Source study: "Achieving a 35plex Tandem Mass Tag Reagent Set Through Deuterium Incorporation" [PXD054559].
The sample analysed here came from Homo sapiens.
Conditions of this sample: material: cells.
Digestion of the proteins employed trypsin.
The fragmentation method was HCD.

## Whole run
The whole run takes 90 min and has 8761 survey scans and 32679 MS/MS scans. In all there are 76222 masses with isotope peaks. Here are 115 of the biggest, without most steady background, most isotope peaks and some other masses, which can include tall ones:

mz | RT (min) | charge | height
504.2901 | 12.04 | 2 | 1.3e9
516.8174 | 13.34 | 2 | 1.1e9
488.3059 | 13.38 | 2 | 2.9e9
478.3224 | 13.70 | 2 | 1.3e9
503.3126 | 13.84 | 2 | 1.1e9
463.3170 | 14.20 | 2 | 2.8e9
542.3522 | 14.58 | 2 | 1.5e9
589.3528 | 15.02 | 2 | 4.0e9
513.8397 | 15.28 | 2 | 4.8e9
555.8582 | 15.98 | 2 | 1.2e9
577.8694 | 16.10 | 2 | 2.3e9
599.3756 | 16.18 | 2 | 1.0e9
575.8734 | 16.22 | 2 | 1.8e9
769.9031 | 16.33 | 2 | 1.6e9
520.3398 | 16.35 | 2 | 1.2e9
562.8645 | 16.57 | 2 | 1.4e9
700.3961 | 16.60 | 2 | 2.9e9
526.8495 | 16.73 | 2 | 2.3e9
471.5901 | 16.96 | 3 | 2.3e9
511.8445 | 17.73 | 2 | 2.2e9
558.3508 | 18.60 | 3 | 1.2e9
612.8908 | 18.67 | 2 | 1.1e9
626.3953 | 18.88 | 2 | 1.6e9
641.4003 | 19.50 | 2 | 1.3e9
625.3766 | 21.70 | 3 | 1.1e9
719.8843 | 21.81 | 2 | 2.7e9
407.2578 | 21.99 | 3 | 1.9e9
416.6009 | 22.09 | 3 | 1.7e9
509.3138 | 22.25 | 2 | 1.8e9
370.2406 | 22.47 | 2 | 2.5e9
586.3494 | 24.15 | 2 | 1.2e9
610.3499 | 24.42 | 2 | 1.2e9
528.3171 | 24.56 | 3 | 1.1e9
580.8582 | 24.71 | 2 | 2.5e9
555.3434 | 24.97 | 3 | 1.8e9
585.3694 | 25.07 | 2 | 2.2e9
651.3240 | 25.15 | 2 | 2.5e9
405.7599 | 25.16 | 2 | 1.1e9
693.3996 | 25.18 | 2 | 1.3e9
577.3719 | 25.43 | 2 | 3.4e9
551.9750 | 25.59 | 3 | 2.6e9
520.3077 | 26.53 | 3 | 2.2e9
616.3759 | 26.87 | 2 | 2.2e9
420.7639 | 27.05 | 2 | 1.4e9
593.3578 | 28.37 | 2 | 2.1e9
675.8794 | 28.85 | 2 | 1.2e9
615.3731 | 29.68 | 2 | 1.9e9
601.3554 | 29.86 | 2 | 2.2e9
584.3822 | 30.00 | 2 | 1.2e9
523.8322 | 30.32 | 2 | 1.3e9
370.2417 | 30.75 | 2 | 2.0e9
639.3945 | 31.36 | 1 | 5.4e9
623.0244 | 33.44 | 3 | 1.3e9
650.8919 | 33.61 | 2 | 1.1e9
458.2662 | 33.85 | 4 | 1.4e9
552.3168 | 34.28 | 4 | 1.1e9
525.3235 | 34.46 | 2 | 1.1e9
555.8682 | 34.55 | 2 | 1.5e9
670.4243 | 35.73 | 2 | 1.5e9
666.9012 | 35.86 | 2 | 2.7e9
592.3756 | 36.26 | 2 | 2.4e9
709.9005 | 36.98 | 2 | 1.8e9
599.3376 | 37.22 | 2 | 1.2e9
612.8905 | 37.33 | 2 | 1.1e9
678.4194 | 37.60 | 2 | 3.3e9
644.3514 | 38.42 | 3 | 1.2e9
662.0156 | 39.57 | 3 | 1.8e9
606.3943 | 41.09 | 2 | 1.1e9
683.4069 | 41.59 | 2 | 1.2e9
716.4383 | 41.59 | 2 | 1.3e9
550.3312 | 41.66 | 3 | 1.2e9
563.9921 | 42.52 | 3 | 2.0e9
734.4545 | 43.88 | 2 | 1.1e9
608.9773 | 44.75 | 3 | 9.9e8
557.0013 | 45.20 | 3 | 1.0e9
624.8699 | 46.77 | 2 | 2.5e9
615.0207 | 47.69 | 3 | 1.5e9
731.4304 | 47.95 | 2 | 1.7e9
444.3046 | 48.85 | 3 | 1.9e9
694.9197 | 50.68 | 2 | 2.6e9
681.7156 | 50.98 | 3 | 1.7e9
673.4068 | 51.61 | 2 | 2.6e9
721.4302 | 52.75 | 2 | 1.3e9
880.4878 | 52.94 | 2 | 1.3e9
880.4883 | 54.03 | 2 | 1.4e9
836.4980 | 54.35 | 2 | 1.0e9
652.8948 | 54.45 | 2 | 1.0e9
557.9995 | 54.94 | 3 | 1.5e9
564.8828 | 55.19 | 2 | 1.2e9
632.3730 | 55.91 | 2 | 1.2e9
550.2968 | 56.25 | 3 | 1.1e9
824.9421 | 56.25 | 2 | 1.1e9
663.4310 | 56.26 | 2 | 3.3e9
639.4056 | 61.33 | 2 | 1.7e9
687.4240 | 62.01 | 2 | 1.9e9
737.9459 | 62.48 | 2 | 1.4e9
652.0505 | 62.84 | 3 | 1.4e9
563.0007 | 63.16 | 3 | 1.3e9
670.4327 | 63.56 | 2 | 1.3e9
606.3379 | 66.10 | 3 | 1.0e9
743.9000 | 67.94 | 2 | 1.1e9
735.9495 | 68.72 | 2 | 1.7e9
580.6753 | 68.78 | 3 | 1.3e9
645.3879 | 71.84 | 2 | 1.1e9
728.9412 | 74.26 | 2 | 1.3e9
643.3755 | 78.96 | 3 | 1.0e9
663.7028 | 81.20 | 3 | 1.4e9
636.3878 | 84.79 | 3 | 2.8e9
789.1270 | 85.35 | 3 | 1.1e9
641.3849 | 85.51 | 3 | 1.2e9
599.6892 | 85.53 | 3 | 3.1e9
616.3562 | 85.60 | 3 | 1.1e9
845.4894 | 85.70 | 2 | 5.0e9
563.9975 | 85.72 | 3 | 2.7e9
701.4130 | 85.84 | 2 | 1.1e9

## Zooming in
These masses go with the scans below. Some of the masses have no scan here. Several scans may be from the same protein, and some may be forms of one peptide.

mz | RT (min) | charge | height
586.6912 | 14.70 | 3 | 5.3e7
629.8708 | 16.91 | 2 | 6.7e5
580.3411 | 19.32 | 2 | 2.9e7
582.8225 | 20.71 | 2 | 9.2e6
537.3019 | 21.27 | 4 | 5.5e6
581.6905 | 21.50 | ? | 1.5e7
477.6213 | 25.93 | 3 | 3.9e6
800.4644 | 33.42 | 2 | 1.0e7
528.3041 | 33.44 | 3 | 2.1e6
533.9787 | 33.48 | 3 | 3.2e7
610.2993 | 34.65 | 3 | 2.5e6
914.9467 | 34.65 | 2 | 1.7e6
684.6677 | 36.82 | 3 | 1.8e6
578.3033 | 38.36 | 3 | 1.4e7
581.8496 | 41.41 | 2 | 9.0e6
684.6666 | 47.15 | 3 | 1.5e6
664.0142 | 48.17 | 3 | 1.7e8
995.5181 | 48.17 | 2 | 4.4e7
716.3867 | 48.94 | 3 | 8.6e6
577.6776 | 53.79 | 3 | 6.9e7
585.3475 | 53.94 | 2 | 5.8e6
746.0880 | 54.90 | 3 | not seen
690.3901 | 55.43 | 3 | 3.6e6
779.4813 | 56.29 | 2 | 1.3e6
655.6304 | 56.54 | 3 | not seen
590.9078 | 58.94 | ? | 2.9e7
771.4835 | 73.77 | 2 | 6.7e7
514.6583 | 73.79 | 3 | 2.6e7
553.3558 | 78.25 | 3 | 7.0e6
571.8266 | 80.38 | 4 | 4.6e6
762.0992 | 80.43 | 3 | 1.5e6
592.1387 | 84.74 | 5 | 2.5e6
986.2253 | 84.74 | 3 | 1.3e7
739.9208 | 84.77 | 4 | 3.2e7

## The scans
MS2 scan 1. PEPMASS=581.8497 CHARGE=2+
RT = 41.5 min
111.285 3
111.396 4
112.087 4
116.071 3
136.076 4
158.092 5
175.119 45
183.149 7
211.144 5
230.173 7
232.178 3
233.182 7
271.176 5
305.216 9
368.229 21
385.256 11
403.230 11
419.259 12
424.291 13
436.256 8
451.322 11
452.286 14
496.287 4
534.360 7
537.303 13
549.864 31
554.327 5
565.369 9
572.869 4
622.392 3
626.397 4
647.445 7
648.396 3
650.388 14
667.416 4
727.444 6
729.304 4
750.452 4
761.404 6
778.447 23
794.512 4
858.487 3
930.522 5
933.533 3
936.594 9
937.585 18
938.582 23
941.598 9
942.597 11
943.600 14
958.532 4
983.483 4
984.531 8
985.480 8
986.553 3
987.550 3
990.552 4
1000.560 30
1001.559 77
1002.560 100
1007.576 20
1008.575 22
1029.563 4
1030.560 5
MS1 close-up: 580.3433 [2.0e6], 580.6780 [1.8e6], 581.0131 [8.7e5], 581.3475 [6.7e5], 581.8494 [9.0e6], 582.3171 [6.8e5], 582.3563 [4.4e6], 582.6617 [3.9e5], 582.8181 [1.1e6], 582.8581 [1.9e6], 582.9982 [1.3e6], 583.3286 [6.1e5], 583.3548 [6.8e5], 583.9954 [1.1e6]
Candidate: [+304.2071]-MTLQPLR
Posterior probability: 95%
Fragment ions:
* 112.087 = imm(R-NH3)
* 158.092 = y(1)-NH3
* 175.119 = y(1)
* 271.176 = y(2)-NH3
* 305.216 = tag ion
* 368.229 = y(3)-NH3
* 385.256 = y(3)
* 436.256 = b(1)
* 452.286 = int(LQPL)
* 496.287 = y(4)-NH3
* 537.303 = b(2)
* 622.392 = a(3)
* 626.397 = y(5)
* 650.388 = b(3)
* 727.444 = y(6)
* 750.452 = a(4)
* 778.447 = b(4)

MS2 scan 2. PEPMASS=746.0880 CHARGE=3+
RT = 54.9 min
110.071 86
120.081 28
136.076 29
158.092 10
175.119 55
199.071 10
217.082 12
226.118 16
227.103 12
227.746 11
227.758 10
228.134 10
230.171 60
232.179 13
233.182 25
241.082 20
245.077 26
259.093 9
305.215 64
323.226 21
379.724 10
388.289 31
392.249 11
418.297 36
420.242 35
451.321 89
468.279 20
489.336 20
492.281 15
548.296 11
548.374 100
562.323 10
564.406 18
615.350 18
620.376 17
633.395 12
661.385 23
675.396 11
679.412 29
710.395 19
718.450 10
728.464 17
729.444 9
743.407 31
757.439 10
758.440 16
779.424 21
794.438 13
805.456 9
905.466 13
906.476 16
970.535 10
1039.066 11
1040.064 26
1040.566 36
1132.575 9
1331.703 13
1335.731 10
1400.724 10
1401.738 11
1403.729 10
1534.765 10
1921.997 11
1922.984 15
Candidate: [+304.2071]-DAGLSFK[+304.2071]DDMPK[+304.2071]
Posterior probability: 99%
Fragment ions:
* 120.081 = imm(F)
* 305.215 = tag ion
* 392.249 = a(1)
* 420.242 = b(1)
* 451.321 = y(1)
* 548.296 = b(3)
* 548.374 = y(2)
* 661.385 = b(4)
* 679.412 = y(3)
* 779.424 = b(9) 2+
* 794.438 = y(4)

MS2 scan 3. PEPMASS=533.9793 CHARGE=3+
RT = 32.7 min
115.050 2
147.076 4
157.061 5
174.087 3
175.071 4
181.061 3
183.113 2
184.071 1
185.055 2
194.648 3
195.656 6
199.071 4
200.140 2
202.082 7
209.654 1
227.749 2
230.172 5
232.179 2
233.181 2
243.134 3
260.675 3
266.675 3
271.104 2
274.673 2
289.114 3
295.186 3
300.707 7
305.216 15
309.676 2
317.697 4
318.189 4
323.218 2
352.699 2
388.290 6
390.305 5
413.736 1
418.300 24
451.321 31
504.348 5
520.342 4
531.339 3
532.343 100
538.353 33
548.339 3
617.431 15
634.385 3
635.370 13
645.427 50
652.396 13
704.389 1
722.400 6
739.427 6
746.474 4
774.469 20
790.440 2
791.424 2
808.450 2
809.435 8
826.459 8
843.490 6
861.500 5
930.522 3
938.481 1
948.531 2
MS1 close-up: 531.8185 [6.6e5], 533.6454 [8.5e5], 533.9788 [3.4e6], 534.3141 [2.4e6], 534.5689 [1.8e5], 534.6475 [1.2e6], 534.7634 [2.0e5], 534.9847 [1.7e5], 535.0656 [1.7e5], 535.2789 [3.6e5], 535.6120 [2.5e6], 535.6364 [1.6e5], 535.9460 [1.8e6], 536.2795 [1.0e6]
Candidate: [+304.2071]-LNLESSNSK[+304.2071]
Posterior probability: 99%
Fragment ions:
* 147.076 = int(SS-CO)
* 157.061 = int(SS-H2O)
* 174.087 = int(SN-CO)
* 175.071 = int(SS)
* 184.071 = int(SN-H2O)
* 202.082 = int(SN)
* 243.134 = int(LE)
* 260.675 = y(2)-H2O 2+
* 271.104 = int(SSN-H2O)
* 289.114 = int(SSN)
* 305.216 = tag ion
* 317.697 = y(3)-H2O 2+
* 318.189 = y(3)-NH3 2+
* 390.305 = a(1)
* 413.736 = y(5) 2+
* 418.300 = b(1)
* 451.321 = y(1)
* 504.348 = a(2)
* 520.342 = y(2)-H2O
* 532.343 = b(2)
* 538.353 = y(2)
* 617.431 = a(3)
* 634.385 = y(3)-H2O
* 635.370 = y(3)-NH3
* 645.427 = b(3)
* 652.396 = y(3)
* 722.400 = y(4)-NH3
* 739.427 = y(4)
* 746.474 = a(4)
* 774.469 = b(4)
* 808.450 = y(5)-H2O
* 809.435 = y(5)-NH3
* 826.459 = y(5)
* 843.490 = b(5)-H2O
* 861.500 = b(5)
* 930.522 = b(6)-H2O
* 938.481 = y(6)-NH3
* 948.531 = b(6)

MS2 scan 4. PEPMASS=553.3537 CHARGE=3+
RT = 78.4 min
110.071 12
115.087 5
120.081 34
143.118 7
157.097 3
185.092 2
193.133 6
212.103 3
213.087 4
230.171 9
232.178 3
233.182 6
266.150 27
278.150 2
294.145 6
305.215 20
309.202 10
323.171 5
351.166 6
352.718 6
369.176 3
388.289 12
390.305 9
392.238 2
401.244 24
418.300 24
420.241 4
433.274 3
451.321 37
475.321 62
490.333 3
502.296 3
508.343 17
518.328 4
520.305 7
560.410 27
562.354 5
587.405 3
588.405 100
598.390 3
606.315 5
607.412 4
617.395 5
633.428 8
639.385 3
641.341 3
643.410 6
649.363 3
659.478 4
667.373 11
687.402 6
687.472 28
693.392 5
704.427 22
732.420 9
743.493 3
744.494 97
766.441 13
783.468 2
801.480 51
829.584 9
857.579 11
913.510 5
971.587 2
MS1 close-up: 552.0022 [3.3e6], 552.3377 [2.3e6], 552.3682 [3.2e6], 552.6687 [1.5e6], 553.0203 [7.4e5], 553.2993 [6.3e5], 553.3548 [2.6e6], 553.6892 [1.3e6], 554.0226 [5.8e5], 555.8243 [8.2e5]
Candidate: [+304.2071]-IGIVGLPN[-17.0265]VGK[+304.2071]
Posterior probability: 75%
Alternatives: none of these - 25%
Fragment ions:
* 157.097 = int(VG)
* 294.145 = int(PN[-17.0265]V)
* 305.215 = tag ion
* 351.166 = int(PN[-17.0265]VG)
* 352.718 = y(4) 2+
* 390.305 = a(1)
* 401.244 = y(5) 2+
* 418.300 = b(1)
* 451.321 = y(1)
* 475.321 = b(2)
* 490.333 = y(2)-H2O
* 508.343 = y(2)
* 560.410 = a(3)
* 588.405 = b(3)
* 607.412 = y(3)
* 659.478 = a(4)
* 687.402 = y(4)-NH3
* 687.472 = b(4)
* 704.427 = y(4)
* 744.494 = b(5)
* 801.480 = y(5)
* 829.584 = a(6)
* 857.579 = b(6)
* 971.587 = y(7)

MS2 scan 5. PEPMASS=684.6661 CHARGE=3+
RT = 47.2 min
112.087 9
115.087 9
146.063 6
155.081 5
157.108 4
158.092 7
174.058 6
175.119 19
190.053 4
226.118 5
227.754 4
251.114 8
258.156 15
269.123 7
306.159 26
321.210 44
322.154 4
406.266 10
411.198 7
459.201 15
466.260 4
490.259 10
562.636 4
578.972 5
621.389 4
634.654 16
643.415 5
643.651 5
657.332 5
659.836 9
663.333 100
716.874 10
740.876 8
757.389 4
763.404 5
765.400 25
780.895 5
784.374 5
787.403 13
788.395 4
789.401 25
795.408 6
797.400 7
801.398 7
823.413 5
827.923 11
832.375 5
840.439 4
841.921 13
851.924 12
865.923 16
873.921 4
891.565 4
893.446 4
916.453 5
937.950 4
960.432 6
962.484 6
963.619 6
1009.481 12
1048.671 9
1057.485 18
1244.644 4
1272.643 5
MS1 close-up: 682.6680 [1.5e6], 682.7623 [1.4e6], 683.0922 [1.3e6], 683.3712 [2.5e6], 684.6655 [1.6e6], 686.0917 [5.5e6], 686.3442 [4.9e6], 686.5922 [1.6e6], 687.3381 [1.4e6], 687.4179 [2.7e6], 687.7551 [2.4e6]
Candidate: [+42.0106]-MERPPGLRPGAGGPWEM[+15.9949]R
Posterior probability: 40%
Alternatives: [+42.0106]-M[+15.9949]ERPPGLRPGAGGPWEMR - 40%; none of these - 20%
Fragment ions under the best match:
* 112.087 = imm(R-NH3)
* 146.063 = a(1)
* 157.108 = y(1)-H2O
* 158.092 = y(1)-NH3
* 174.058 = b(1)
* 175.119 = y(1)
* 226.118 = int(PGA)
* 258.156 = y(2)-CH4SO
* 322.154 = y(2)
* 459.201 = b(3)
* 490.259 = b(8) 2+
* 659.836 = b(13) 2+
* 663.333 = precursor-CH4SO 3+
* 765.400 = y(15)-CH4SO 2+
* 784.374 = y(7)-CH4SO
* 788.395 = y(15)-H2O 2+
* 797.400 = y(15) 2+
* 801.398 = b(15) 2+
* 823.413 = b(7)
* 865.923 = b(16) 2+
* 962.484 = b(8)-NH3
* 1009.481 = y(10)-CH4SO

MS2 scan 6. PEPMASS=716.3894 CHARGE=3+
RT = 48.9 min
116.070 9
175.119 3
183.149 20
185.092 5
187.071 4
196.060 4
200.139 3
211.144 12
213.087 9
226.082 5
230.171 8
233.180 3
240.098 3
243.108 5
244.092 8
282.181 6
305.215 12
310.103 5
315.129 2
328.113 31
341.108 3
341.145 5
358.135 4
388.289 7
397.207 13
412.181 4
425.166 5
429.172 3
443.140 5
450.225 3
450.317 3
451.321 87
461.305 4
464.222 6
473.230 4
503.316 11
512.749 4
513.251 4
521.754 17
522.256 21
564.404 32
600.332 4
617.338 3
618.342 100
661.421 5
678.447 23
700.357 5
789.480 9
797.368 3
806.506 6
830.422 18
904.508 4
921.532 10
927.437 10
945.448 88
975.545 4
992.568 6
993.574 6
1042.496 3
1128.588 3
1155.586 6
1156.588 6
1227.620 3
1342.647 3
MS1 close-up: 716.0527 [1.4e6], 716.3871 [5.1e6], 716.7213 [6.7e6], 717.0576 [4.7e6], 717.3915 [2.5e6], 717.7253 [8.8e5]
Candidate: [+304.2071]-PTDPDDPLADQNIK[+304.2071]
Posterior probability: 99%
Fragment ions:
* 183.149 = int(PL-CO)
* 185.092 = int(DP-CO)
* 187.071 = int(AD)
* 211.144 = int(PL)
* 213.087 = int(DP)
* 243.108 = int(QN)
* 244.092 = int(DQ)
* 282.181 = int(PLA)
* 305.215 = tag ion
* 315.129 = int(ADQ)
* 328.113 = int(DPD)
* 358.135 = int(DQN)
* 397.207 = int(DPLA)
* 425.166 = int(PDDP)
* 429.172 = int(ADQN)
* 443.140 = int(DPDD)
* 451.321 = y(1)
* 503.316 = b(2)
* 564.404 = y(2)
* 600.332 = b(3)-H2O
* 618.342 = b(3)
* 661.421 = y(3)-NH3
* 678.447 = y(3)
* 789.480 = y(4)-NH3
* 806.506 = y(4)
* 830.422 = b(5)
* 904.508 = y(5)-NH3
* 921.532 = y(5)
* 927.437 = b(6)-H2O
* 945.448 = b(6)
* 975.545 = y(6)-NH3
* 992.568 = y(6)
* 993.574 = y(6) isotope
* 1042.496 = b(7)
* 1155.586 = b(8)
* 1156.588 = b(8) isotope

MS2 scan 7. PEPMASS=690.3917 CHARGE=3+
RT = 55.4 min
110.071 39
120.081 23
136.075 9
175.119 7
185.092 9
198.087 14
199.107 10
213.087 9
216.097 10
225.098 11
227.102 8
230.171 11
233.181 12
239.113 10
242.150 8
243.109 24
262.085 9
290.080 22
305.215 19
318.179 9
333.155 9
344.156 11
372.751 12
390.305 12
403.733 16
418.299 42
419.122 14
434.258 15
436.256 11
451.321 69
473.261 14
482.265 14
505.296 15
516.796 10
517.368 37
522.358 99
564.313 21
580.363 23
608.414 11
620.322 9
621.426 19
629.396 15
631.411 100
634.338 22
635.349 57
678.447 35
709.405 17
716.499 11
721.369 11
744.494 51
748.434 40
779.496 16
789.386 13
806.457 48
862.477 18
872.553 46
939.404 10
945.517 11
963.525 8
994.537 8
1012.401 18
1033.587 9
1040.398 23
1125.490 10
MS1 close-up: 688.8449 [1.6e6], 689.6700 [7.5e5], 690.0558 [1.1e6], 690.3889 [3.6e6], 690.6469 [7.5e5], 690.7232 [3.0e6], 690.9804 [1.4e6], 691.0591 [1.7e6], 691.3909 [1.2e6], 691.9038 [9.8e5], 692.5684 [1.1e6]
Candidate: [+304.2071]-LVNLQC[+57.0215]EETGVAK[+304.2071]
Posterior probability: 99%
Fragment ions:
* 305.215 = tag ion
* 390.305 = a(1)
* 418.299 = b(1)
* 419.122 = int(C[+57.0215]EE)
* 451.321 = y(1)
* 517.368 = b(2)
* 522.358 = y(2)
* 621.426 = y(3)
* 631.411 = b(3)
* 678.447 = y(4)
* 716.499 = a(4)
* 744.494 = b(4)
* 779.496 = y(5)
* 872.553 = b(5)

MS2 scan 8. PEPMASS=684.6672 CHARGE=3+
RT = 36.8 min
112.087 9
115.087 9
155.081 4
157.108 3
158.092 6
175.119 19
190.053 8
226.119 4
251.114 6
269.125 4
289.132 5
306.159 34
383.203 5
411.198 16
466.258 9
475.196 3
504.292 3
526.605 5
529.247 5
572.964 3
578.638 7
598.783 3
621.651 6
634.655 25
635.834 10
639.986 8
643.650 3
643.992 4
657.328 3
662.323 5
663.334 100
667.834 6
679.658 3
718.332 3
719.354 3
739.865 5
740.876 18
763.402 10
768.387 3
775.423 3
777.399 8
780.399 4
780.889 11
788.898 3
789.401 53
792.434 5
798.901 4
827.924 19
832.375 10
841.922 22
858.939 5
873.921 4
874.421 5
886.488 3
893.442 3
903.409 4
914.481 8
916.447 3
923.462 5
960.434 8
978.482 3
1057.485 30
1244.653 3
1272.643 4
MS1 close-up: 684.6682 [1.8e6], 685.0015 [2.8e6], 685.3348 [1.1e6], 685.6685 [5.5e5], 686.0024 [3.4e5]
Candidate: [+42.0106]-M[+15.9949]ERPPGLRPGAGGPWEMR
Posterior probability: 99%
Fragment ions:
* 112.087 = imm(R-NH3)
* 155.081 = int(PG)
* 157.108 = y(1)-H2O
* 158.092 = y(1)-NH3
* 175.119 = y(1)
* 190.053 = b(1)
* 226.119 = int(PGA)
* 289.132 = y(2)-NH3
* 306.159 = y(2)
* 383.203 = int(ERP)
* 411.198 = b(7)-H2O 2+
* 475.196 = b(3)
* 526.605 = y(15) 3+
* 529.247 = y(10) 2+
* 578.638 = y(16) 3+
* 598.783 = y(11)-NH3 2+
* 621.651 = y(17) 3+
* 662.323 = b(6)-CH4SO
* 663.334 = precursor-CH4SO 3+
* 667.834 = b(13) 2+
* 718.332 = y(5)
* 740.876 = y(14) 2+
* 780.399 = y(15)-H2O 2+
* 780.889 = y(15)-NH3 2+
* 789.401 = y(15) 2+
* 832.375 = y(7)
* 858.939 = y(16)-NH3 2+
* 873.921 = b(16) 2+
* 874.421 = b(16) 2+ isotope
* 903.409 = y(8)
* 923.462 = y(17)-NH3 2+
* 960.434 = y(9)
* 978.482 = b(8)-NH3
* 1057.485 = y(10)

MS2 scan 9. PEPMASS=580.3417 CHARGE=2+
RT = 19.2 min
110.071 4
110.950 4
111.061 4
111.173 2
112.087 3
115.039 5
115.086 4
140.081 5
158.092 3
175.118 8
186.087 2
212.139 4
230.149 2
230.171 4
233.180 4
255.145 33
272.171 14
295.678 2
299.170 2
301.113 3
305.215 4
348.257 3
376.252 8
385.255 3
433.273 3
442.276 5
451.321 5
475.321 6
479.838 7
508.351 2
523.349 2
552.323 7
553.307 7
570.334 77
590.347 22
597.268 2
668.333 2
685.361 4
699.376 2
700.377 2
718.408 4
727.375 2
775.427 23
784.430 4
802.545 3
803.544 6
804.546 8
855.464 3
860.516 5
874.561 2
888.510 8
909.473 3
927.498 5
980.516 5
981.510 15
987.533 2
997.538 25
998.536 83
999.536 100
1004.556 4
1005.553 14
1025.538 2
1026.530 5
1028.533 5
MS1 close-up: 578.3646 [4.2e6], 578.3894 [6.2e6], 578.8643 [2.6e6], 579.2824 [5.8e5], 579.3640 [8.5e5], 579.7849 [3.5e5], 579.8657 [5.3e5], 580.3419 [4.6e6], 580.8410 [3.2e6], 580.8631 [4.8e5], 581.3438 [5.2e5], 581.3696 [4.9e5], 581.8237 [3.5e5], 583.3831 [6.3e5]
Candidate: [+304.2071]-AVDQGLPR
Posterior probability: 99%
Fragment ions:
* 112.087 = imm(R-NH3)
* 158.092 = y(1)-NH3
* 175.118 = y(1)
* 255.145 = y(2)-NH3
* 272.171 = y(2)
* 299.170 = int(QGL)
* 301.113 = int(DQG)
* 305.215 = tag ion
* 348.257 = a(1)
* 376.252 = b(1)
* 385.255 = y(3)
* 442.276 = y(4)
* 475.321 = b(2)
* 553.307 = y(5)-NH3
* 570.334 = y(5)
* 590.347 = b(3)
* 668.333 = y(6)-NH3
* 685.361 = y(6)
* 718.408 = b(4)
* 775.427 = b(5)
* 784.430 = y(7)
* 860.516 = a(6)
* 888.510 = b(6)

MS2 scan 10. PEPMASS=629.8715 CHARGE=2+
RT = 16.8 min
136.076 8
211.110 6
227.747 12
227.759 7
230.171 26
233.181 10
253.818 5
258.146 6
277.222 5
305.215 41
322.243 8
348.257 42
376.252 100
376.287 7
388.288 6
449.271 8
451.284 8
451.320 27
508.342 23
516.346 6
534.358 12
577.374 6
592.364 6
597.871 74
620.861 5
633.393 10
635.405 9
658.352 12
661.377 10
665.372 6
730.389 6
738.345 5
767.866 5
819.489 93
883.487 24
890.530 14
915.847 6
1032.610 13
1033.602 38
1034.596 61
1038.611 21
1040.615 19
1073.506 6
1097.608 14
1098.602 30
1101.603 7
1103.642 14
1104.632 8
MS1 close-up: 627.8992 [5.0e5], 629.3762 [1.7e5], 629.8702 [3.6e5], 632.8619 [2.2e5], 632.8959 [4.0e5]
Candidate: no confident match

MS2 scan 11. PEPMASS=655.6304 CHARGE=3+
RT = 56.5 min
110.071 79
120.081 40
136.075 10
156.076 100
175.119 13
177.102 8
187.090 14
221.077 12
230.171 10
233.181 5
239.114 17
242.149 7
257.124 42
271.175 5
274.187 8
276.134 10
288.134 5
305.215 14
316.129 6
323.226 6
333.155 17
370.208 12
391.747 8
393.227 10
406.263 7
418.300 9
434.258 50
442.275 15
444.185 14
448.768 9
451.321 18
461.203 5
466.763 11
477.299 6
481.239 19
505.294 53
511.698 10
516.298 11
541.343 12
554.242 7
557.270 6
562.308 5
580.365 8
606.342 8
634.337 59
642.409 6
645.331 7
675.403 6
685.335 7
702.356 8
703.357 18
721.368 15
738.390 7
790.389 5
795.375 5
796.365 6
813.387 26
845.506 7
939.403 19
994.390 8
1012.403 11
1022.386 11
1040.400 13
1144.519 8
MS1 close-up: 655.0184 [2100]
Candidate: unknown

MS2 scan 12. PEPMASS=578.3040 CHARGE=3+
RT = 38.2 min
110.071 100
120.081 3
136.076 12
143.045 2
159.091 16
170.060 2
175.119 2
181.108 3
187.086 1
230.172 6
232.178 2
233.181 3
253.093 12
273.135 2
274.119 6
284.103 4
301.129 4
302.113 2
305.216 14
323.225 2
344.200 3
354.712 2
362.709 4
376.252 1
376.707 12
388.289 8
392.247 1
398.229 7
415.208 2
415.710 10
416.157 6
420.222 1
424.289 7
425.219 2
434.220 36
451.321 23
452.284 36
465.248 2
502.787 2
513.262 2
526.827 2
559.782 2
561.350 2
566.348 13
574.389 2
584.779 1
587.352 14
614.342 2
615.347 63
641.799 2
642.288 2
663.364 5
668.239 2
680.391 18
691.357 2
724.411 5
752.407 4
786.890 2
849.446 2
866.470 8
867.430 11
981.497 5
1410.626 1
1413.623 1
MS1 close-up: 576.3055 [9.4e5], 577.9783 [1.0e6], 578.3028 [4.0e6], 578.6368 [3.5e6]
Candidate: [+304.2071]-FYHDWNDK[+304.2071]
Posterior probability: 99%
Fragment ions:
* 110.071 = imm(H)
* 120.081 = imm(F)
* 136.076 = imm(Y)
* 159.091 = imm(W)
* 253.093 = int(HD)
* 273.135 = int(YH-CO)
* 274.119 = int(DW-CO)
* 301.129 = int(YH)
* 302.113 = int(DW)
* 305.216 = tag ion
* 376.707 = b(3) 2+
* 416.157 = int(YHD)
* 424.289 = a(1)
* 425.219 = b(4)-H2O 2+
* 434.220 = b(4) 2+
* 451.321 = y(1)
* 452.284 = b(1)
* 559.782 = y(6) 2+
* 566.348 = y(2)
* 587.352 = a(2)
* 615.347 = b(2)
* 641.799 = b(7) 2+
* 663.364 = y(3)-NH3
* 680.391 = y(3)
* 724.411 = a(3)
* 752.407 = b(3)
* 849.446 = y(4)-NH3
* 866.470 = y(4)
* 867.430 = b(4)
* 981.497 = y(5)

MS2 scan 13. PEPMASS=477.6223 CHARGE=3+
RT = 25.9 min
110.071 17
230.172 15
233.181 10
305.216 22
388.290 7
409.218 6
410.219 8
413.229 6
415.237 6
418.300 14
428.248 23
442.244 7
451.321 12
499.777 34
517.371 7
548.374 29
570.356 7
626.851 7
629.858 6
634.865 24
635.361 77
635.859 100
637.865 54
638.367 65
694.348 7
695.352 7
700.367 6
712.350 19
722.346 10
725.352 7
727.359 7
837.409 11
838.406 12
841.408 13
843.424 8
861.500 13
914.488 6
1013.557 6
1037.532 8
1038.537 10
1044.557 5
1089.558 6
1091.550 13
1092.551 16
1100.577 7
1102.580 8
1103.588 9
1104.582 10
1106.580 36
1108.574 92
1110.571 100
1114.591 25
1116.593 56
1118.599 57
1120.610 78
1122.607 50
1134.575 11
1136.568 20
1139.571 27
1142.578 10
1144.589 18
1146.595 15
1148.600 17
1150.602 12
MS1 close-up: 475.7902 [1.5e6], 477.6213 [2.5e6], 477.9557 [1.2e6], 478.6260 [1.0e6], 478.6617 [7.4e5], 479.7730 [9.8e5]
Candidate: unassigned

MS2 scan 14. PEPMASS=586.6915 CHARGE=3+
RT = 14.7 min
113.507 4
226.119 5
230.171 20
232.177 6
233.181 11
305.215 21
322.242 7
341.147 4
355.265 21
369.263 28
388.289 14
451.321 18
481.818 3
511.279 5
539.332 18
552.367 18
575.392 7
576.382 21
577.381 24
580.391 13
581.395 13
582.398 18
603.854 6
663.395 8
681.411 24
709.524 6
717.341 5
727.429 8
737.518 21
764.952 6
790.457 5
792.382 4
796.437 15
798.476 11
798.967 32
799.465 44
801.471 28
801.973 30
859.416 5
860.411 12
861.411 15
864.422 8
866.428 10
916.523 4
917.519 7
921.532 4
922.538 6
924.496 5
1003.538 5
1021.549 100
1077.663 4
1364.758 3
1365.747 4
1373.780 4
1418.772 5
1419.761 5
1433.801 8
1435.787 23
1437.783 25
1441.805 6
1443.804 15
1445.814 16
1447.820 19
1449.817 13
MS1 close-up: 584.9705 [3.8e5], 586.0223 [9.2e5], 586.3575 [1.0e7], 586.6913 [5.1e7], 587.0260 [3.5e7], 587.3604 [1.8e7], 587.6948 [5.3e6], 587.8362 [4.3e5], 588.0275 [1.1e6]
Candidate: [+304.2071]-K[+304.2071]PQDETK[+304.2071]
Posterior probability: 99%
Fragment ions:
* 305.215 = tag ion
* 341.147 = int(PQD)
* 369.263 = b(1) 2+
* 451.321 = y(1)
* 481.818 = b(3) 2+
* 511.279 = y(6) 2+
* 539.332 = b(4) 2+
* 552.367 = y(2)
* 603.854 = b(5) 2+
* 663.395 = y(3)-H2O
* 681.411 = y(3)
* 709.524 = a(1)
* 737.518 = b(1)
* 796.437 = y(4)
* 924.496 = y(5)
* 1003.538 = y(6)-H2O
* 1021.549 = y(6)
* 1077.663 = b(4)

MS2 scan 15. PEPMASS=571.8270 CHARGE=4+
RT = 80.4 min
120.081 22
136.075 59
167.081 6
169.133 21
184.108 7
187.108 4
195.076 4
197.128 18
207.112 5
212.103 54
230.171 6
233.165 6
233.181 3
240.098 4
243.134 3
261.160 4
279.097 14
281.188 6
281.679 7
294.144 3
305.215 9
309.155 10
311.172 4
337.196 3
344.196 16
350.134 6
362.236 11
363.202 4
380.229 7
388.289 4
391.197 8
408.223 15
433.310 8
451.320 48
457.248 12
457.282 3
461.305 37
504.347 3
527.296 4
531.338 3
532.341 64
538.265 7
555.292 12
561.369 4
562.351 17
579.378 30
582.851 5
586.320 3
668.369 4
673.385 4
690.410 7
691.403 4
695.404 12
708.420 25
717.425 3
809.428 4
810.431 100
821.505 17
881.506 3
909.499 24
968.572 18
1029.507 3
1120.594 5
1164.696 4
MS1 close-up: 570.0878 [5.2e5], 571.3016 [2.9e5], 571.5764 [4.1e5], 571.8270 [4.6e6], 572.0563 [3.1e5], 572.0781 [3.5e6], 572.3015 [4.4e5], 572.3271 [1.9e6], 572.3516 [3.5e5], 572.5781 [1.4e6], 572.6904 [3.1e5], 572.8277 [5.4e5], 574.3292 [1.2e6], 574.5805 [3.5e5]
Candidate: [+304.2071]-GVAYDVPNPVFLEQK[+304.2071]
Posterior probability: 99%
Fragment ions:
* 120.081 = imm(F)
* 136.075 = imm(Y)
* 169.133 = int(VP-CO)
* 184.108 = int(PN-CO)
* 197.128 = int(VP)
* 212.103 = int(PN)
* 233.165 = int(FL-CO)
* 243.134 = int(LE)
* 261.160 = int(FL)
* 279.097 = int(YD)
* 281.679 = y(2)-NH3 2+
* 305.215 = tag ion
* 309.155 = int(PNP)
* 311.172 = int(VPN)
* 344.196 = int(PVF)
* 350.134 = int(AYD)
* 362.236 = b(1)
* 408.223 = int(VPNP)
* 433.310 = a(2)
* 451.320 = y(1)
* 457.282 = int(PVFL)
* 461.305 = b(2)
* 504.347 = a(3)
* 532.341 = b(3)
* 555.292 = int(PNPVF)
* 561.369 = y(2)-H2O
* 562.351 = y(2)-NH3
* 579.378 = y(2)
* 582.851 = y(7) 2+
* 586.320 = int(PVFLE)
* 690.410 = y(3)-H2O
* 695.404 = b(4)
* 708.420 = y(3)
* 810.431 = b(5)
* 821.505 = y(4)
* 881.506 = a(6)
* 909.499 = b(6)
* 968.572 = y(5)
* 1120.594 = b(8)
* 1164.696 = y(7)

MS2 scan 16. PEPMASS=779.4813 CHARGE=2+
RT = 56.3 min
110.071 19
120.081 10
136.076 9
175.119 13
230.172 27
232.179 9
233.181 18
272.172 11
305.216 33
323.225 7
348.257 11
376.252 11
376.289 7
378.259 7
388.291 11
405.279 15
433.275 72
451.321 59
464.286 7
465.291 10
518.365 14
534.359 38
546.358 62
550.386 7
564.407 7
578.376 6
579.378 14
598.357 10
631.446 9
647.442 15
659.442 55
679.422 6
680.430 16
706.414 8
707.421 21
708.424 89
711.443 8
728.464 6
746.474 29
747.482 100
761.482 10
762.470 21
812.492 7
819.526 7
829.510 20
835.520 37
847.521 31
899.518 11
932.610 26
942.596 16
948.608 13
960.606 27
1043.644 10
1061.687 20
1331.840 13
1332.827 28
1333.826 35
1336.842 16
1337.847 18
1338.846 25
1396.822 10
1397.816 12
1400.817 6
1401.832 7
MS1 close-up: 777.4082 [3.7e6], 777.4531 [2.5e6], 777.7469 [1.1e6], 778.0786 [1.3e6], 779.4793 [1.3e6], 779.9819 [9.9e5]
Candidate: [+304.2071]-QLLSTIM[+15.9949]K[+304.2071]
Posterior probability: 99%
Fragment ions:
* 305.216 = tag ion
* 405.279 = a(1)
* 433.275 = b(1)
* 451.321 = y(1)
* 518.365 = a(2)
* 534.359 = y(2)-CH4SO
* 546.358 = b(2)
* 598.357 = y(2)
* 631.446 = a(3)
* 647.442 = y(3)-CH4SO
* 659.442 = b(3)
* 711.443 = y(3)
* 728.464 = b(4)-H2O
* 746.474 = b(4)
* 747.482 = precursor-CH4SO 2+
* 812.492 = y(4)
* 819.526 = a(5)
* 829.510 = b(5)-H2O
* 835.520 = y(5)-CH4SO
* 847.521 = b(5)
* 899.518 = y(5)
* 932.610 = a(6)
* 942.596 = b(6)-H2O
* 948.608 = y(6)-CH4SO
* 960.606 = b(6)
* 1043.644 = b(7)-CH4SO
* 1061.687 = y(7)-CH4SO

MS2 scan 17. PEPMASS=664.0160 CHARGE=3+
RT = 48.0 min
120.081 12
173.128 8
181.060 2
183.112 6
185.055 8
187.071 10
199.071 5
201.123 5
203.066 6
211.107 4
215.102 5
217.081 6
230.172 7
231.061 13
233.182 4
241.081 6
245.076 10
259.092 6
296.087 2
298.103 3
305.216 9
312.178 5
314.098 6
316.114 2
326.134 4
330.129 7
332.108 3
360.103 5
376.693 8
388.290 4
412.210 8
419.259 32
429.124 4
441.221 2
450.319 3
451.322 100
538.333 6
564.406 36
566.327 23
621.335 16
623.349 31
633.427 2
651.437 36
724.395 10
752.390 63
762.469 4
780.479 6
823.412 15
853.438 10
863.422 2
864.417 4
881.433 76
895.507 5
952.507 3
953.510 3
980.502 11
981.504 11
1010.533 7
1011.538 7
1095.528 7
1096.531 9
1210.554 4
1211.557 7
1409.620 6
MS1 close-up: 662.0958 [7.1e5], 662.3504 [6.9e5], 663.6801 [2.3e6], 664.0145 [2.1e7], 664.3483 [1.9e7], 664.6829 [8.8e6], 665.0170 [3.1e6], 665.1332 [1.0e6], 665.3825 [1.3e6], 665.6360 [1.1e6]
Candidate: [+304.2071]-NFGEEVDDESLK[+304.2071]
Posterior probability: 99%
Fragment ions:
* 120.081 = imm(F)
* 173.128 = int(SL-CO)
* 183.112 = int(SL-H2O)
* 187.071 = int(GE)
* 199.071 = int(ES-H2O)
* 201.123 = int(SL)
* 203.066 = int(DD-CO)
* 215.102 = int(VD)
* 217.081 = int(ES)
* 231.061 = int(DD)
* 241.081 = int(EE-H2O)
* 245.076 = int(DE)
* 259.092 = int(EE)
* 298.103 = int(GEE-H2O)
* 305.216 = tag ion
* 314.098 = int(DES-H2O)
* 316.114 = int(GEE)
* 330.129 = int(VDD)
* 332.108 = int(DES)
* 360.103 = int(DDE)
* 419.259 = b(1)
* 451.322 = y(1)
* 538.333 = a(2)
* 564.406 = y(2)
* 566.327 = b(2)
* 623.349 = b(3)
* 633.427 = y(3)-H2O
* 651.437 = y(3)
* 724.395 = a(4)
* 752.390 = b(4)
* 762.469 = y(4)-H2O
* 780.479 = y(4)
* 853.438 = a(5)
* 863.422 = b(5)-H2O
* 881.433 = b(5)
* 895.507 = y(5)
* 952.507 = a(6)
* 980.502 = b(6)
* 981.504 = b(6) isotope
* 1010.533 = y(6)
* 1011.538 = y(6) isotope
* 1095.528 = b(7)
* 1096.531 = b(7) isotope
* 1210.554 = b(8)

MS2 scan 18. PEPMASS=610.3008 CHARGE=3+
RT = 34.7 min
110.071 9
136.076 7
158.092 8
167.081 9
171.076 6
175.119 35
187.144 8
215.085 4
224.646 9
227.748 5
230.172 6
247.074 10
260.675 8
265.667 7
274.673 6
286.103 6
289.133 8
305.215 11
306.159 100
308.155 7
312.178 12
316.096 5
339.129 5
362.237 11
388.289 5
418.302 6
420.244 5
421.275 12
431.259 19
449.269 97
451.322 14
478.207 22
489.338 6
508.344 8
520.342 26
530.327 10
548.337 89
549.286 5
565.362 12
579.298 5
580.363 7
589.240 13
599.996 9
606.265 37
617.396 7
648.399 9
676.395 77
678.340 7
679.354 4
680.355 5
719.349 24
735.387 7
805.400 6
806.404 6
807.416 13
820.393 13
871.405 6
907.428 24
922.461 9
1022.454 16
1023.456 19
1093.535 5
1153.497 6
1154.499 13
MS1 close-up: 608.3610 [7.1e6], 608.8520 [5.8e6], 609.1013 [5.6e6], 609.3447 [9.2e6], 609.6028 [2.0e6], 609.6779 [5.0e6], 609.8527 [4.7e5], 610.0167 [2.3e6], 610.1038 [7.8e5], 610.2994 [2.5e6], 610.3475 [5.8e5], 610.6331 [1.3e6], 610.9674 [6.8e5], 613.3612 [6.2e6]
Candidate: [+304.2071]-GSVQMDSTLQGDMR
Posterior probability: 99%
Fragment ions:
* 158.092 = y(1)-NH3
* 175.119 = y(1)
* 247.074 = int(MD)
* 289.133 = y(2)-NH3
* 305.215 = tag ion
* 306.159 = y(2)
* 362.237 = b(1)
* 421.275 = a(2)
* 431.259 = b(2)-H2O
* 449.269 = b(2)
* 478.207 = y(4)
* 520.342 = a(3)
* 530.327 = b(3)-H2O
* 548.337 = b(3)
* 589.240 = y(5)-NH3
* 606.265 = y(5)
* 648.399 = a(4)
* 676.395 = b(4)
* 719.349 = y(6)
* 820.393 = y(7)
* 907.428 = y(8)
* 922.461 = b(6)
* 1022.454 = y(9)
* 1023.456 = y(9) isotope
* 1153.497 = y(10)

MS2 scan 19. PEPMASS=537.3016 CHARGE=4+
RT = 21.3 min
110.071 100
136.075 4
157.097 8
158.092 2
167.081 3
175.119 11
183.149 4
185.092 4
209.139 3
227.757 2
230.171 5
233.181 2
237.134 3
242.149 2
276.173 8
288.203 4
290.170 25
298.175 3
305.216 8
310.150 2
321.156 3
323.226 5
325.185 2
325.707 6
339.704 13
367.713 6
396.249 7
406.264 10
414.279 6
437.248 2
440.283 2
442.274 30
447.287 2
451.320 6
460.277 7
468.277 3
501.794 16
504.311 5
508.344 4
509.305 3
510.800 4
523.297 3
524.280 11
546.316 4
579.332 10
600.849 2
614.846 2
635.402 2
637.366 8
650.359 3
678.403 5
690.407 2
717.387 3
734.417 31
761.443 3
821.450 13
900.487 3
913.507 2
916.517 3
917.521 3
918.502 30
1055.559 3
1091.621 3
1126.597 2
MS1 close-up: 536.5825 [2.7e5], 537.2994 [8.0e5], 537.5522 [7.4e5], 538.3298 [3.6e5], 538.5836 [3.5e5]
Candidate: [+304.2071]-HHVLQTAHPSPLSVYR
Posterior probability: 99%
Fragment ions:
* 110.071 = imm(H)
* 136.075 = imm(Y)
* 157.097 = int(PS-CO)
* 158.092 = y(1)-NH3
* 167.081 = int(PS-H2O)
* 175.119 = y(1)
* 185.092 = int(PS)
* 209.139 = int(HV-CO)
* 237.134 = int(HV)
* 242.149 = int(LQ)
* 290.170 = b(2) 2+
* 298.175 = int(SPL)
* 305.216 = tag ion
* 310.150 = int(TAH)
* 321.156 = y(2)-NH3
* 339.704 = b(3) 2+
* 367.713 = y(6) 2+
* 396.249 = b(4) 2+
* 414.279 = a(1)
* 437.248 = y(3)
* 442.274 = b(1)
* 460.277 = b(5) 2+
* 501.794 = b(6)-H2O 2+
* 510.800 = b(6) 2+
* 523.297 = y(14) 3+
* 524.280 = y(4)
* 546.316 = b(7) 2+
* 579.332 = b(2)
* 614.846 = b(8) 2+
* 637.366 = y(5)
* 678.403 = b(3)
* 717.387 = y(6)-NH3
* 734.417 = y(6)
* 821.450 = y(7)
* 900.487 = y(8)-H2O
* 918.502 = y(8)
* 1055.559 = y(9)
* 1091.621 = b(7)
* 1126.597 = y(10)

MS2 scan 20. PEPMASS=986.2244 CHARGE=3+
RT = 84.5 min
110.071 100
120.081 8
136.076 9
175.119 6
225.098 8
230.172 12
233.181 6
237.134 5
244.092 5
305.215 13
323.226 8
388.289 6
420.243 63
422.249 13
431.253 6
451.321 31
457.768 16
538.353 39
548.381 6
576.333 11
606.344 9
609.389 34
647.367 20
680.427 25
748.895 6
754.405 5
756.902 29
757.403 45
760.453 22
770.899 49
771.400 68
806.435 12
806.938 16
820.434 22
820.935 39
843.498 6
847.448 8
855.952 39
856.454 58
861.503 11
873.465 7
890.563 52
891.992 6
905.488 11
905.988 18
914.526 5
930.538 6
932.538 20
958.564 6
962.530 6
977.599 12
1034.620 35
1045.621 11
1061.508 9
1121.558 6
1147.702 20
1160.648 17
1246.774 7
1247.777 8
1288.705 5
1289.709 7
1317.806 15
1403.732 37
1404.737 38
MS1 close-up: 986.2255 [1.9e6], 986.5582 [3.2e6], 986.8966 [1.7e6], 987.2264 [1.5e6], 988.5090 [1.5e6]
Candidate: [+304.2071]-N[+0.9840]GVALTALDQDHVAVLGSPLAASK[+304.2071]
Posterior probability: 99%
Fragment ions:
* 110.071 = imm(H)
* 237.134 = int(HV)
* 244.092 = int(DQ)
* 305.215 = tag ion
* 420.243 = b(1)
* 451.321 = y(1)
* 538.353 = y(2)
* 576.333 = b(3)
* 609.389 = y(3)
* 647.367 = b(4)
* 680.427 = y(4)
* 760.453 = b(5)
* 770.899 = b(12) 2+
* 771.400 = b(12) 2+ isotope
* 820.434 = b(13) 2+
* 820.935 = b(13) 2+ isotope
* 843.498 = b(6)-H2O
* 847.448 = b(14)-NH3 2+
* 855.952 = b(14) 2+
* 856.454 = b(14) 2+ isotope
* 861.503 = b(6)
* 890.563 = y(6)
* 905.488 = b(15) 2+
* 905.988 = b(15) 2+ isotope
* 914.526 = b(7)-H2O
* 932.538 = b(7)
* 977.599 = y(7)
* 1034.620 = y(8)
* 1045.621 = b(8)
* 1147.702 = y(9)
* 1160.648 = b(9)
* 1246.774 = y(10)
* 1247.777 = y(10) isotope
* 1288.705 = b(10)
* 1289.709 = b(10) isotope
* 1317.806 = y(11)
* 1403.732 = b(11)
* 1404.737 = b(11) isotope

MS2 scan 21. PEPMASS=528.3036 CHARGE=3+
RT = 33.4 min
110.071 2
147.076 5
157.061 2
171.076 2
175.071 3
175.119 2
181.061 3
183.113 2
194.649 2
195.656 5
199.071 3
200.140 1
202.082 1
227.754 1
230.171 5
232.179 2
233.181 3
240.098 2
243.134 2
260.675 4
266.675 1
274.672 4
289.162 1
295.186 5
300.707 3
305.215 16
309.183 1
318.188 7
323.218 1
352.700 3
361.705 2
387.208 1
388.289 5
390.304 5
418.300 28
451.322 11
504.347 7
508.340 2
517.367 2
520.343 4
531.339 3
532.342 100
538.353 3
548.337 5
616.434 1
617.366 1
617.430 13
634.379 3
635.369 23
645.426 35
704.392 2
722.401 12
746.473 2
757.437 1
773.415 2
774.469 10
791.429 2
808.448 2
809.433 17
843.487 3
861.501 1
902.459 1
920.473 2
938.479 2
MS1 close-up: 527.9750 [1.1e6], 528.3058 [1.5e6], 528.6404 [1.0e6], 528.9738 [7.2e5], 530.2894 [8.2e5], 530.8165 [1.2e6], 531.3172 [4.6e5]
Relative to scan 3, the neutral mass is about 17.03 Da lighter. Shared peaks include that scan's b(1), b(2), b(3), b(4), b(5), y(1) and y(2). Shifted by that mass: scan 3's y(3) to 635.369, y(4) to 722.401, y(5) to 809.433.
Candidate: [+304.2071]-LNLESSN[-17.0265]SK[+304.2071]
Posterior probability: 75%
Alternatives: none of these - 25%
Fragment ions:
* 147.076 = int(SS-CO)
* 157.061 = int(SS-H2O)
* 175.071 = int(SS)
* 243.134 = int(LE)
* 260.675 = y(2)-H2O 2+
* 305.215 = tag ion
* 309.183 = y(3)-H2O 2+
* 318.188 = y(3) 2+
* 352.700 = y(4)-H2O 2+
* 361.705 = y(4) 2+
* 390.304 = a(1)
* 418.300 = b(1)
* 451.322 = y(1)
* 504.347 = a(2)
* 520.343 = y(2)-H2O
* 532.342 = b(2)
* 538.353 = y(2)
* 617.430 = a(3)
* 635.369 = y(3)
* 645.426 = b(3)
* 704.392 = y(4)-H2O
* 722.401 = y(4)
* 746.473 = a(4)
* 757.437 = b(4)-NH3
* 774.469 = b(4)
* 791.429 = y(5)-H2O
* 809.433 = y(5)
* 843.487 = b(5)-H2O
* 861.501 = b(5)
* 920.473 = y(6)-H2O
* 938.479 = y(6)

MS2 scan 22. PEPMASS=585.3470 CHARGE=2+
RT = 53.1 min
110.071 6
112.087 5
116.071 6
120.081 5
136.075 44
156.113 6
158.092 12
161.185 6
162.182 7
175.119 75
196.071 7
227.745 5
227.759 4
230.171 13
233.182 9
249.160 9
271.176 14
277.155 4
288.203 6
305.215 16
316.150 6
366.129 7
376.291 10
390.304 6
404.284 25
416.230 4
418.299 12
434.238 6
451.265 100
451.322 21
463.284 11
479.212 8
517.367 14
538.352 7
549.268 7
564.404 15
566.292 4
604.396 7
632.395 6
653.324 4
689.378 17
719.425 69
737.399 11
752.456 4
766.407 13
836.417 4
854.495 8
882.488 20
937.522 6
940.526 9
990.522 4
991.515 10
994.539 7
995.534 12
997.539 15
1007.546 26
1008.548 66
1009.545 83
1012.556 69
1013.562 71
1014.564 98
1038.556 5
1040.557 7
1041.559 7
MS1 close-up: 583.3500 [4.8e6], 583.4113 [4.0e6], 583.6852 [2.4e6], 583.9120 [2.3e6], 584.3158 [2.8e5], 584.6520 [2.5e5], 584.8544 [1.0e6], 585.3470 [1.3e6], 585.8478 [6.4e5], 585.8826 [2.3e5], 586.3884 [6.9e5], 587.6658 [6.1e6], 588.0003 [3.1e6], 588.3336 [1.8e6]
Candidate: [+304.2071]-VLSDYLR
Posterior probability: 99%
Fragment ions:
* 112.087 = imm(R-NH3)
* 136.075 = imm(Y)
* 158.092 = y(1)-NH3
* 175.119 = y(1)
* 271.176 = y(2)-NH3
* 288.203 = y(2)
* 305.215 = tag ion
* 316.150 = int(LSD)
* 366.129 = int(SDY)
* 376.291 = a(1)
* 404.284 = b(1)
* 434.238 = y(3)-NH3
* 451.265 = y(3)
* 479.212 = int(LSDY)
* 517.367 = b(2)
* 549.268 = y(4)-NH3
* 566.292 = y(4)
* 604.396 = b(3)
* 653.324 = y(5)
* 719.425 = b(4)
* 766.407 = y(6)
* 854.495 = a(5)
* 882.488 = b(5)

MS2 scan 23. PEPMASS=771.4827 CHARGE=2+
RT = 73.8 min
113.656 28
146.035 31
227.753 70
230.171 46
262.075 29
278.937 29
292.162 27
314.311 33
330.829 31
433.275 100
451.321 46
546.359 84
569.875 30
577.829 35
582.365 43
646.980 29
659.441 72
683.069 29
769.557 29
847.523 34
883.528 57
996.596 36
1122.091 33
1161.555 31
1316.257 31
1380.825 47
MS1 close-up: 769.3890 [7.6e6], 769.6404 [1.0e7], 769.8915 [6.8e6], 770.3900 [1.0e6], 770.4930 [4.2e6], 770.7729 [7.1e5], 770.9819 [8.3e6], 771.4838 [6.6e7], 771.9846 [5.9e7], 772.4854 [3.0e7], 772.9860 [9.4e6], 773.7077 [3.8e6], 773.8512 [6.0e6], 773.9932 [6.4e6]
Against scan 16, the neutral mass is about 16.00 Da lighter. The peaks in common include that scan's b(1), b(2), b(3), b(5) and y(1). Moved by the same mass: scan 16's y(2) to 582.365, y(5) to 883.528.
Candidate: [+304.2071]-QLLSTIMK[+304.2071]
Posterior probability: 99%
Fragment ions:
* 433.275 = b(1)
* 451.321 = y(1)
* 546.359 = b(2)
* 582.365 = y(2)
* 659.441 = b(3)
* 847.523 = b(5)
* 883.528 = y(5)

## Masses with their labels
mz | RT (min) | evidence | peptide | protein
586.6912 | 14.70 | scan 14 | [+304.2071]-K[+304.2071]PQDETK[+304.2071] | NOL11
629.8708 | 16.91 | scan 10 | no label | -
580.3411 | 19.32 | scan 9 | [+304.2071]-AVDQGLPR | FAT1
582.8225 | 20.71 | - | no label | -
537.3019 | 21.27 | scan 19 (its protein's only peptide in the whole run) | [+304.2071]-HHVLQTAHPSPLSVYR | UNG (rests on one peptide)
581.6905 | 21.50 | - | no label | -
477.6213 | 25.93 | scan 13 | no label | -
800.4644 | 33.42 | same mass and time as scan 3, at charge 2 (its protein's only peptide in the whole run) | [+304.2071]-LNLESSNSK[+304.2071] | CDC27 (rests on one peptide)
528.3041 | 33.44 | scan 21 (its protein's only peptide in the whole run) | [+304.2071]-LNLESSN[-17.0265]SK[+304.2071] (uncertain) | CDC27, if the peptide is right (rests on one peptide)
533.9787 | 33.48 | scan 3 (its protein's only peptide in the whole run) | [+304.2071]-LNLESSNSK[+304.2071] | CDC27 (rests on one peptide)
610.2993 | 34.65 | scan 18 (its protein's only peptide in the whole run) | [+304.2071]-GSVQMDSTLQGDMR | EIF2D (rests on one peptide)
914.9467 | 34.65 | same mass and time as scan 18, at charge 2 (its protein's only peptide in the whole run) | [+304.2071]-GSVQMDSTLQGDMR | EIF2D (rests on one peptide)
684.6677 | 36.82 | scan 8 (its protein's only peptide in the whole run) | [+42.0106]-M[+15.9949]ERPPGLRPGAGGPWEMR | CHUK (rests on one peptide)
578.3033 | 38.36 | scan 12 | [+304.2071]-FYHDWNDK[+304.2071] | OLA1
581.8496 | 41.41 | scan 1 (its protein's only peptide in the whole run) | [+304.2071]-MTLQPLR | FRAS1 (rests on one peptide)
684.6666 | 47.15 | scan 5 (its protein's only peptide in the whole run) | [+42.0106]-MERPPGLRPGAGGPWEM[+15.9949]R (site uncertain) | CHUK (rests on one peptide)
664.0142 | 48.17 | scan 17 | [+304.2071]-NFGEEVDDESLK[+304.2071] | PABPC4
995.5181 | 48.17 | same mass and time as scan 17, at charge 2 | [+304.2071]-NFGEEVDDESLK[+304.2071] | PABPC4
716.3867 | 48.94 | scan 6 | [+304.2071]-PTDPDDPLADQNIK[+304.2071] | RBM22
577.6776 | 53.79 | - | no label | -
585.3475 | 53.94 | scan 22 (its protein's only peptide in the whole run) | [+304.2071]-VLSDYLR | PHOSPHO1 (rests on one peptide)
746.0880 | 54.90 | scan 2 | [+304.2071]-DAGLSFK[+304.2071]DDMPK[+304.2071] | RBM22
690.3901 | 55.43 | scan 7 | [+304.2071]-LVNLQC[+57.0215]EETGVAK[+304.2071] | FAT1
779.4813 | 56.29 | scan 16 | [+304.2071]-QLLSTIM[+15.9949]K[+304.2071] | NOL11
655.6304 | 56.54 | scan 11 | no label | -
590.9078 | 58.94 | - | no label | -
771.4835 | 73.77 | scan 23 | [+304.2071]-QLLSTIMK[+304.2071] | NOL11
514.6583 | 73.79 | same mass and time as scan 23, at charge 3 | [+304.2071]-QLLSTIMK[+304.2071] | NOL11
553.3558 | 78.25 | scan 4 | [+304.2071]-IGIVGLPN[-17.0265]VGK[+304.2071] (uncertain) | OLA1, if the peptide is right
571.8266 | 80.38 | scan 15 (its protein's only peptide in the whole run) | [+304.2071]-GVAYDVPNPVFLEQK[+304.2071] | CYP51A1 (rests on one peptide)
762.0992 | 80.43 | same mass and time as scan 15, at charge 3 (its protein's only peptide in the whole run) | [+304.2071]-GVAYDVPNPVFLEQK[+304.2071] | CYP51A1 (rests on one peptide)
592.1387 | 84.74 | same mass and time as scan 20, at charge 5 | [+304.2071]-N[+0.9840]GVALTALDQDHVAVLGSPLAASK[+304.2071] | NOL11
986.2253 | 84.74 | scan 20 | [+304.2071]-N[+0.9840]GVALTALDQDHVAVLGSPLAASK[+304.2071] | NOL11
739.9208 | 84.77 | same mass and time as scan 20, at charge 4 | [+304.2071]-N[+0.9840]GVALTALDQDHVAVLGSPLAASK[+304.2071] | NOL11

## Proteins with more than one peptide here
- Scans 2 and 6: 2 peptides of Pre-mRNA-splicing factor RBM22 (RBM22, Q9NW64). These scans cover residues 98-109 and 186-199 of its 420 residues.
- Scans 7 and 9: 2 peptides of Protocadherin Fat 1 (FAT1, Q14517). These scans cover residues 669-681 and 3201-3208 of its 4588 residues.
- Scans 14, 16, 20 and 23: 3 peptides of Nucleolar protein 11 (NOL11, Q9H8H0). These scans cover residues 261-284, 400-407 and 567-573 of its 719 residues.